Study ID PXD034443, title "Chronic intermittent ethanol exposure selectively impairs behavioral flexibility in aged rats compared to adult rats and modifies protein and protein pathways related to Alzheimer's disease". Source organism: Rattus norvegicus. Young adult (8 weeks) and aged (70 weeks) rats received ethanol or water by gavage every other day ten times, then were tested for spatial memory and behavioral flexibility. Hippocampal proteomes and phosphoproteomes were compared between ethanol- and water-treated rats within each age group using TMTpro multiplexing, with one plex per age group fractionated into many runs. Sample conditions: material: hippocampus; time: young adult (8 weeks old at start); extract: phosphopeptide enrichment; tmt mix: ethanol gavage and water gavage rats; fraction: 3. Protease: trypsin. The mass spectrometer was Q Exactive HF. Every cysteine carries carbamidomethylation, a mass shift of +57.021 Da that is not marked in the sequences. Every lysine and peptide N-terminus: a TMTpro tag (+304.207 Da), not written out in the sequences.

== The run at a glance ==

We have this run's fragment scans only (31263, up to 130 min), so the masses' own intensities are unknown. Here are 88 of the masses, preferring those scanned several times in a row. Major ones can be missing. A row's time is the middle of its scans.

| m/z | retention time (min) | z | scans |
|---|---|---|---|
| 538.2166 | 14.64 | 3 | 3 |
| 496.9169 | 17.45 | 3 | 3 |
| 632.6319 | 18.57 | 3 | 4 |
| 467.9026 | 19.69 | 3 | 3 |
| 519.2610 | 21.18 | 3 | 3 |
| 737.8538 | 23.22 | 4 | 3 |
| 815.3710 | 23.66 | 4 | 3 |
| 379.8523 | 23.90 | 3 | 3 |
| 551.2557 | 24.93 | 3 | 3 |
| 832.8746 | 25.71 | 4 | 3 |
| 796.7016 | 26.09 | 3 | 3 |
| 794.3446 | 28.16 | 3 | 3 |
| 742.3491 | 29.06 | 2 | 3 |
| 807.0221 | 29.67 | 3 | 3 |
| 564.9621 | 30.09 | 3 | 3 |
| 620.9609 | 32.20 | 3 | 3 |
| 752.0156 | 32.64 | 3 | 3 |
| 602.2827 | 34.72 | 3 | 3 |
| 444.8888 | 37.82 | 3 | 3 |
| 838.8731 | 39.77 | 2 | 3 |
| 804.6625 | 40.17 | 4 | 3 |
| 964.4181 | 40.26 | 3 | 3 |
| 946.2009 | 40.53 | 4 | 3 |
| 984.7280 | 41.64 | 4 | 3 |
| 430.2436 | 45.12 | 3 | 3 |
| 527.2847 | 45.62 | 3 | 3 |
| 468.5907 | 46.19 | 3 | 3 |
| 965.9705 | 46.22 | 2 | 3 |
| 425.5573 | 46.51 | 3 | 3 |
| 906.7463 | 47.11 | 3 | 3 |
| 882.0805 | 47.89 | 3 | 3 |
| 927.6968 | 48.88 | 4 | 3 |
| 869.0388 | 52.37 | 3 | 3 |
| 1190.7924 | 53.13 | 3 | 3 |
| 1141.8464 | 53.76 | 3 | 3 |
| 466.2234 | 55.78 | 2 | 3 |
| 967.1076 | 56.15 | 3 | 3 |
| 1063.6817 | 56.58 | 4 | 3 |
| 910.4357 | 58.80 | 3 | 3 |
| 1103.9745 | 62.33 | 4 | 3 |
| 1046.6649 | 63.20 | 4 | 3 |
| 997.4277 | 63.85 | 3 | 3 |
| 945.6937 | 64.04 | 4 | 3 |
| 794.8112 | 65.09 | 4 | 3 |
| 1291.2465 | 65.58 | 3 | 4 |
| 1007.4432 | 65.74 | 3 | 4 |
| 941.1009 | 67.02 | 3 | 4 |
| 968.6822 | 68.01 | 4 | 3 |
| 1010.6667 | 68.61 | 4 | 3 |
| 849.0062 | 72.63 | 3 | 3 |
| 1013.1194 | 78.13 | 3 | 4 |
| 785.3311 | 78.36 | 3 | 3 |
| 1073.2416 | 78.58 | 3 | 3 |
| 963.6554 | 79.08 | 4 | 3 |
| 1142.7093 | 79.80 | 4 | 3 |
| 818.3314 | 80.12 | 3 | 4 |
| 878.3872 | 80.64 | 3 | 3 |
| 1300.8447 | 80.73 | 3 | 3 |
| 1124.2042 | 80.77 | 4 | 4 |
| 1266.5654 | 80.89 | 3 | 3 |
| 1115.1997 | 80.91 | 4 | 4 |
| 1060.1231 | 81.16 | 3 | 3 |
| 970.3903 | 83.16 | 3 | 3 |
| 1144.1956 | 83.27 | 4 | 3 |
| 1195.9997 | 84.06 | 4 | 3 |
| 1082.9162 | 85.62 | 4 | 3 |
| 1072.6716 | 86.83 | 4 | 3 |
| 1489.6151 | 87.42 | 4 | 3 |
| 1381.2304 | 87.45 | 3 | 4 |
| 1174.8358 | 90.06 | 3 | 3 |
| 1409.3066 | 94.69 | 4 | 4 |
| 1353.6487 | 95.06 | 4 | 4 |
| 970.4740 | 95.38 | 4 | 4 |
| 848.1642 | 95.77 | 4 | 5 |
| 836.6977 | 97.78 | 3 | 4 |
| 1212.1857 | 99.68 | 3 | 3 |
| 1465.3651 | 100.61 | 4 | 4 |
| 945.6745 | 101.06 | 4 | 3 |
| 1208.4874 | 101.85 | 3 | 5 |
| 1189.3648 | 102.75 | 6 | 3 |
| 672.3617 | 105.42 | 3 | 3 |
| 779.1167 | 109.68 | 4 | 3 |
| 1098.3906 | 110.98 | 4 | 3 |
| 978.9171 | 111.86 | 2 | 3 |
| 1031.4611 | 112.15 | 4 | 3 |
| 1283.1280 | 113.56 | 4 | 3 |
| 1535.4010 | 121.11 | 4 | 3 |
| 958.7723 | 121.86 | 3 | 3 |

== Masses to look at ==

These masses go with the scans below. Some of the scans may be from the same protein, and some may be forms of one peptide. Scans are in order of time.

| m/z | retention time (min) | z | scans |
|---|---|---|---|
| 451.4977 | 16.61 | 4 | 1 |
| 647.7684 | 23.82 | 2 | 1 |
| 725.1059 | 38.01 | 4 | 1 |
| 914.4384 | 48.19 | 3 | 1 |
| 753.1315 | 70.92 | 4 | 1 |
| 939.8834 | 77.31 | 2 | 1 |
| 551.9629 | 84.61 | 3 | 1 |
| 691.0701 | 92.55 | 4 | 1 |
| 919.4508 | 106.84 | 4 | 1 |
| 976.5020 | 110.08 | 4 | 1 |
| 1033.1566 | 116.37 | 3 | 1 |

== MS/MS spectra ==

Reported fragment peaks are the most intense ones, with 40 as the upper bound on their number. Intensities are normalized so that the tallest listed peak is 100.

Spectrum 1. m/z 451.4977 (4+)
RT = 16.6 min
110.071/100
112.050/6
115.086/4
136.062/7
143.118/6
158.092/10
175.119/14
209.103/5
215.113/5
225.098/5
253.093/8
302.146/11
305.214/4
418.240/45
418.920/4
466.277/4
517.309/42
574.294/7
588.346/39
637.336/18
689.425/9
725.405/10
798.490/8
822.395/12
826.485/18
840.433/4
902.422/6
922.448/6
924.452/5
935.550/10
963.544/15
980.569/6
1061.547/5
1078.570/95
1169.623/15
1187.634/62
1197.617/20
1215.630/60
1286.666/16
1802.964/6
What each peak is: 110.071: imm. H, 158.092: y1-17, 175.119: y1, 209.103: HA internal, 215.113: y2-17, 225.098: HD-28 internal, 253.093: HD internal, 302.146: y3-17, 305.214: cleaved tag, 418.240: y4, 517.309: y5, 588.346: y6, 689.425: b3, 725.405: y7, 798.490: a4, 826.485: b4, 840.433: y8, 935.550: a5, 963.544: b5, 1061.547: b6-17, 1078.570: b6, 1187.634: a7, 1197.617: b7-18, 1215.630: b7, 1286.666: b8, 1802.964: p
Best match: RVEHHDHAVVSGR (prob. 99%)
Protein: Apoptosis-inducing factor 1, mitochondrial (Aifm1, Q9JM53)

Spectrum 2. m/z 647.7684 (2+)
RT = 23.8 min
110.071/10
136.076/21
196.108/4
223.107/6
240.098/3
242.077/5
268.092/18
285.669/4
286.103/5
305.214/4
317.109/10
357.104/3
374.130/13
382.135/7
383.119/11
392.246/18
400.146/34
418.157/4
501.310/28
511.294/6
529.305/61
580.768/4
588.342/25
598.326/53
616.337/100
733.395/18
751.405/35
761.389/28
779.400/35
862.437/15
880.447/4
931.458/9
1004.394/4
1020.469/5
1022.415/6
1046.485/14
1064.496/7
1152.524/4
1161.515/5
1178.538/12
What each peak is: 110.071: imm. H, 136.076: imm. Y, 305.214: cleaved tag, 317.109: y3-98, 392.246: b1, 418.157: y4-98, 501.310: a2, 511.294: b2-18, 529.305: b2, 588.342: a3, 598.326: b3-18, 616.337: b3, 751.405: a4, 761.389: b4-18, 779.400: b4, 862.437: b5-18, 880.447: b5, 1064.496: b7-98
Best match: SHSYTS[Phospho]DN (prob. 98%)
Protein: NACHT and WD repeat domain containing 2 (Nwd2, A0A0G2JZT1)

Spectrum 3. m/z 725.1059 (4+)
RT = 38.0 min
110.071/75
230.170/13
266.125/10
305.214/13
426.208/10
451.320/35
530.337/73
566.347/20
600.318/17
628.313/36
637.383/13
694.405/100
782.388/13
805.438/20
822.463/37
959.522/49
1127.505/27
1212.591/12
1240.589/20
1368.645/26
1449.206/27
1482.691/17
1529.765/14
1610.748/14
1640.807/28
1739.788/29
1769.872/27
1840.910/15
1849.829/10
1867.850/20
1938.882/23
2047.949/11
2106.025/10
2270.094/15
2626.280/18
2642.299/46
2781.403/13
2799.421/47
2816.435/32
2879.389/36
What each peak is: 110.071: imm. H, 266.125: HQ internal, 305.214: cleaved tag, 426.208: b5-18(2+), 451.320: y1, 530.337: b2-98, 566.347: y2, 600.318: a2, 628.313: b2, 637.383: y3, 694.405: y4, 782.388: b4, 805.438: y5-17, 822.463: y5, 959.522: y6, 1127.505: b7, 1212.591: a8, 1240.589: b8, 1368.645: b9, 1449.206: p(2+), 1482.691: b10, 1529.765: y11, 1610.748: b11, 1640.807: y12-17, 1739.788: b12, 1769.872: b13-98, 1840.910: b14-98, 1849.829: b13-18, 1867.850: b13, 1938.882: b14, 2106.025: b16-98, 2270.094: y18
Best match: RS[Phospho]PGSEEIQNQEQAHQGADK (prob. 98%)
Protein: Synaptotagmin-like protein 5 (Sytl5, Q812E4)

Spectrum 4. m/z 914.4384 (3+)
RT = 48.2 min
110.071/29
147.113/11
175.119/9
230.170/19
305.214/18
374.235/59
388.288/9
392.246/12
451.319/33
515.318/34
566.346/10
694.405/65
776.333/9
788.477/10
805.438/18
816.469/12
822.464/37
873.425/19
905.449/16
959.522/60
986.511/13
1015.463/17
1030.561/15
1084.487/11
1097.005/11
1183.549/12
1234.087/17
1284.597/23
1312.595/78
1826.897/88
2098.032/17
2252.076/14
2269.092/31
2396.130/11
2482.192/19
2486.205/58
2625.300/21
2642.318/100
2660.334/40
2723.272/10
Against scan 3, the neutral mass is about 156.10 Da lighter. Recurring here: scan 3's y1, y2, y4, y5 and y6. Moved by the same mass: that scan's b8 to 1084.487 (b7 here).
What each peak is: 110.071: imm. H, 305.214: cleaved tag, 392.246: b1, 451.319: y1, 566.346: y2, 694.405: y4, 805.438: y5-17, 822.464: y5, 873.425: b6-98, 959.522: y6, 986.511: b7-98, 1030.561: y7, 1084.487: b7, 1097.005: b18-98(2+), 2252.076: y18-98
Best match: SPGS[Phospho]EEIQNQEQAHQGADK (prob. 50%) or S[Phospho]PGSEEIQNQEQAHQGADK (prob. 45%)
Localization is not certain.
Protein: Synaptotagmin-like protein 5 (Sytl5, Q812E4)

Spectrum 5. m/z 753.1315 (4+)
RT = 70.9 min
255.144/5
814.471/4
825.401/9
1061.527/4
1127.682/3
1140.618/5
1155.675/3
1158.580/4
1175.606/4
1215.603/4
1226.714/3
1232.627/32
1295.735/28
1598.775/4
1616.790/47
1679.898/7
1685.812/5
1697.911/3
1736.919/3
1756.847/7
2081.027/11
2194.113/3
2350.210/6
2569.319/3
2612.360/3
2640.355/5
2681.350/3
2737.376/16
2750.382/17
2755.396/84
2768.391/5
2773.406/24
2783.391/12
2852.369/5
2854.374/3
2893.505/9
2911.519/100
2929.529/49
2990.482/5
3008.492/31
What each peak is: 255.144: y2-17, 814.471: b5-17, 825.401: y8, 1061.527: y10-17, 1127.682: a8, 1155.675: b8, 1158.580: y11-17, 1175.606: y11, 1215.603: y12-17, 1226.714: b9, 1232.627: y12, 1295.735: b10-98, 1598.775: y16-18, 1616.790: y16, 1679.898: b14-98, 1685.812: y17-98, 1736.919: b15-98, 1756.847: y18-98, 2081.027: y21-98, 2194.113: y22-98, 2350.210: y23-98, 2569.319: b23-98, 2640.355: b24-98
Best match: AADRLPNLAS[Phospho]PSAEGPPRPCPGAAPR (prob. 90%)
Protein: Target of myb1 homolog (Chicken) (Tom1, Q5XI21)

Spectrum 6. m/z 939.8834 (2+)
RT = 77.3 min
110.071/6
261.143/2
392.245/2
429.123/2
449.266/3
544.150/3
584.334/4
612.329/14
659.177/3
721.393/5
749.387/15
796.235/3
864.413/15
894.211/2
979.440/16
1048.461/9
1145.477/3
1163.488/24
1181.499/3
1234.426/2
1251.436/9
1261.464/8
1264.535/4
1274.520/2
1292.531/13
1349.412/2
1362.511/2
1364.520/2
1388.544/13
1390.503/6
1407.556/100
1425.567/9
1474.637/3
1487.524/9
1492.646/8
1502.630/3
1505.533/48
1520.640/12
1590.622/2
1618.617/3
What each peak is: 110.071: imm. H, 261.143: y2, 392.245: b1, 449.266: b2, 584.334: a3, 612.329: b3, 721.393: a4, 749.387: b4, 864.413: b5, 979.440: b6, 1048.461: b7-98, 1163.488: b8-98, 1261.464: b8, 1292.531: b9-98, 1362.511: a9, 1390.503: b9, 1407.556: b10-98, 1487.524: y12, 1505.533: b10, 1520.640: b11-98, 1590.622: a11, 1618.617: b11
Best match: SGYHDDS[Phospho]DEDLLE (prob. 99%)
Protein: Sortilin (Sort1, O54861)

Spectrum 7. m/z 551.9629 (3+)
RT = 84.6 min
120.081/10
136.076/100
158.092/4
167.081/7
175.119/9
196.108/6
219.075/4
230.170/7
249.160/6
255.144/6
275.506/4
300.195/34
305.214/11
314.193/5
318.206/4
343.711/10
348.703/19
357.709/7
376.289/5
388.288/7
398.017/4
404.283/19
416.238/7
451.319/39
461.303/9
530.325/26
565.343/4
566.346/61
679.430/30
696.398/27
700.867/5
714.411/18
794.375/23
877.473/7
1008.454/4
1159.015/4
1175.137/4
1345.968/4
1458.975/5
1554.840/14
What each peak is: 136.076: imm. Y, 305.214: cleaved tag, 376.289: a1, 404.283: b1, 451.319: y1, 461.303: b2, 530.325: b3-98, 566.346: y2, 679.430: y3, 714.411: b5-98, 794.375: b5-18, 877.473: b6-98
Best match: VGS[Phospho]PSYLDK (prob. 99%)
Protein: Mitogen-activated protein kinase 4 (Mapk4, G3V9J9)

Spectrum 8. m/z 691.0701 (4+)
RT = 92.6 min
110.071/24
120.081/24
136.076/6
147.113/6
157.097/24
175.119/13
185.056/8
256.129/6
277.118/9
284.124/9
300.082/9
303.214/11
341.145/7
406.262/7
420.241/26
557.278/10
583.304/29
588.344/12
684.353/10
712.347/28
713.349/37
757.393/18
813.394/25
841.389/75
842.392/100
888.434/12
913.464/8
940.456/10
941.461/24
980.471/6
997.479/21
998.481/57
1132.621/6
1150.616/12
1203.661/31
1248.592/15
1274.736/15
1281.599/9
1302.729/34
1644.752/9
What each peak is: 110.071: imm. H, 175.119: y1, 557.278: y5, 757.393: y7, 888.434: y8, 997.479: b16-98(2+), 1248.592: b9-98
Best match: GELHS[Phospho]GSLT[Phospho]PTESIMSLGTHSR (prob. 40%) or GELHS[Phospho]GS[Phospho]LTPTESIMSLGTHSR (prob. 20%) or GELHSGS[Phospho]LT[Phospho]PTESIMSLGTHSR (prob. 15%) or GELHS[Phospho]GSLTPTES[Phospho]IMSLGTHSR (prob. 5%)
Localization is not certain.
Protein: Trafficking kinesin protein 1 (Trak1, A0A8I6AI05), if the peptide is right

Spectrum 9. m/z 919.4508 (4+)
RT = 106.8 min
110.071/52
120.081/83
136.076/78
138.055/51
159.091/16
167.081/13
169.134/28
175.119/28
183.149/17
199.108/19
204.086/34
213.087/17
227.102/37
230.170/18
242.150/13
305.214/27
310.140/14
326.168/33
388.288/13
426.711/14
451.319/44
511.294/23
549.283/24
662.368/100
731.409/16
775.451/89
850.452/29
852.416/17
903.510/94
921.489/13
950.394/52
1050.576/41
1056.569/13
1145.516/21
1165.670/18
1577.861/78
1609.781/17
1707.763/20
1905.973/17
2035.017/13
What each peak is: 120.081: imm. F, 136.076: imm. Y, 175.119: y1, 199.108: TP internal, 227.102: EP internal, 242.150: LQ internal, 305.214: cleaved tag, 549.283: b2, 662.368: b3, 775.451: b4, 903.510: b5, 1050.576: b6, 1165.670: y7, 1577.861: y11
Best match: DELLQFYTSAAEES[Phospho]EPESVCSTPLKR (prob. 40%) or DELLQFYTS[Phospho]AAEESEPESVCSTPLKR (prob. 30%) or DELLQFYT[Phospho]SAAEESEPESVCSTPLKR (prob. 10%) or DELLQFY[Phospho]TSAAEESEPESVCSTPLKR (prob. 10%)
Localization is not certain.
Protein: Trafficking kinesin protein 1 (Trak1, A0A8I6AI05)

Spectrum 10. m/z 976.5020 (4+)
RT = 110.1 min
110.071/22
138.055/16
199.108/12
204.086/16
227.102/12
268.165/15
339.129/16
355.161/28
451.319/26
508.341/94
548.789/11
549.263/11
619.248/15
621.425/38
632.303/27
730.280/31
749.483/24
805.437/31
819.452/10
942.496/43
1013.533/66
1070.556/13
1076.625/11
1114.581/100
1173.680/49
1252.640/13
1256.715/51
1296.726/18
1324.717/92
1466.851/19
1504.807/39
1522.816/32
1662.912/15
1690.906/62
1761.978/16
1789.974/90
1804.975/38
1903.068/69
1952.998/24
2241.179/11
What each peak is: 110.071: imm. H, 199.108: TP internal, 227.102: PE internal, 268.165: PAV internal, 355.161: PEQ internal, 451.319: y1, 508.341: y2, 548.789: b8-18(2+), 621.425: y3, 749.483: y4, 805.437: b5, 942.496: b6, 1013.533: b7, 1076.625: y7, 1114.581: b8, 1173.680: y8, 1256.715: y9-98, 1296.726: a10, 1324.717: b10, 1466.851: y11-98, 1504.807: b12-18, 1522.816: b12, 1662.912: a14, 1690.906: b14, 1761.978: a15, 1789.974: b15, 1903.068: b16, 2241.179: b20-98
Best match: GDLSQHATPLPTPAVLPGDS[Phospho]PIT[Phospho]PTPEQIGK (prob. 99%)
Protein: Target of myb1 homolog (Chicken) (Tom1, Q5XI21)

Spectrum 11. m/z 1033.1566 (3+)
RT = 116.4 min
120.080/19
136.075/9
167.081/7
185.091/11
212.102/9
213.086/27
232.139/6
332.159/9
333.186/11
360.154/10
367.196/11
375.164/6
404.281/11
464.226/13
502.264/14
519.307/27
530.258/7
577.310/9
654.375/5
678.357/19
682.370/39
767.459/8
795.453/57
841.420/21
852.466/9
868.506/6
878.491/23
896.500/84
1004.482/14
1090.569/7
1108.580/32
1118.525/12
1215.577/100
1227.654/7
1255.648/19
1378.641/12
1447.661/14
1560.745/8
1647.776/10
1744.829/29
What each peak is: 120.080: imm. F, 136.075: imm. Y, 167.081: PS-18 internal, 185.091: PS internal, 212.102: PN internal, 213.086: PD internal, 232.139: y2, 332.159: FPS internal, 333.186: y3, 360.154: PDF internal, 375.164: YPN internal, 404.281: b1, 464.226: y4, 519.307: b2, 577.310: y5, 654.375: a3, 678.357: y6, 682.370: b3, 767.459: a4, 795.453: b4, 841.420: y7, 868.506: a5, 878.491: b5-18, 896.500: b5, 1004.482: y8, 1090.569: b7-18, 1108.580: b7, 1118.525: y9, 1215.577: y10, 1227.654: a8, 1255.648: b8, 1378.641: y11, 1447.661: y12-98, 1560.745: y13-98, 1647.776: y14-98, 1744.829: y15-98
Best match: VDYLTPDFPSLS[Phospho]YPNYYTLMTGR (prob. 95%)
Protein: Glycerophosphocholine cholinephosphodiesterase ENPP6 (Enpp6, B0BND0)

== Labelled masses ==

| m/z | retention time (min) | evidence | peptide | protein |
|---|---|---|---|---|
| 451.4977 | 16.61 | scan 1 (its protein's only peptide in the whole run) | RVEHHDHAVVSGR | Aifm1 (rests on one peptide) |
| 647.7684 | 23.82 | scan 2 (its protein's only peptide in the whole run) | SHSYTS[Phospho]DN | Nwd2 (rests on one peptide) |
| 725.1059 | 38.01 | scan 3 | RS[Phospho]PGSEEIQNQEQAHQGADK | Sytl5 |
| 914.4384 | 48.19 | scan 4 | SPGS[Phospho]EEIQNQEQAHQGADK (site uncertain) | Sytl5 |
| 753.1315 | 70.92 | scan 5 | AADRLPNLAS[Phospho]PSAEGPPRPCPGAAPR | Tom1 |
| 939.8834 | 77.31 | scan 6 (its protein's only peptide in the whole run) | SGYHDDS[Phospho]DEDLLE | Sort1 (rests on one peptide) |
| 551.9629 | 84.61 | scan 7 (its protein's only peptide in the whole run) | VGS[Phospho]PSYLDK | Mapk4 (rests on one peptide) |
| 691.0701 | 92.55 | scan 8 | GELHS[Phospho]GSLT[Phospho]PTESIMSLGTHSR (only a guess) | Trak1, if the peptide is right |
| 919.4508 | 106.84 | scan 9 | DELLQFYTSAAEES[Phospho]EPESVCSTPLKR (site uncertain) | Trak1 |
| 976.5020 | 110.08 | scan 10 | GDLSQHATPLPTPAVLPGDS[Phospho]PIT[Phospho]PTPEQIGK | Tom1 |
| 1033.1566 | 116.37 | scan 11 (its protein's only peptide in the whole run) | VDYLTPDFPSLS[Phospho]YPNYYTLMTGR | Enpp6 (rests on one peptide) |

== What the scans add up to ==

- Scans 3 and 4: 2 peptides of Synaptotagmin-like protein 5 (Sytl5, Q812E4). These scans cover residues 146-165 of its 753 residues.
- Scans 5 and 10: 2 peptides of Target of myb1 homolog (Chicken) (Tom1, Q5XI21). These scans cover residues 189-219 and 453-478 of its 492 residues.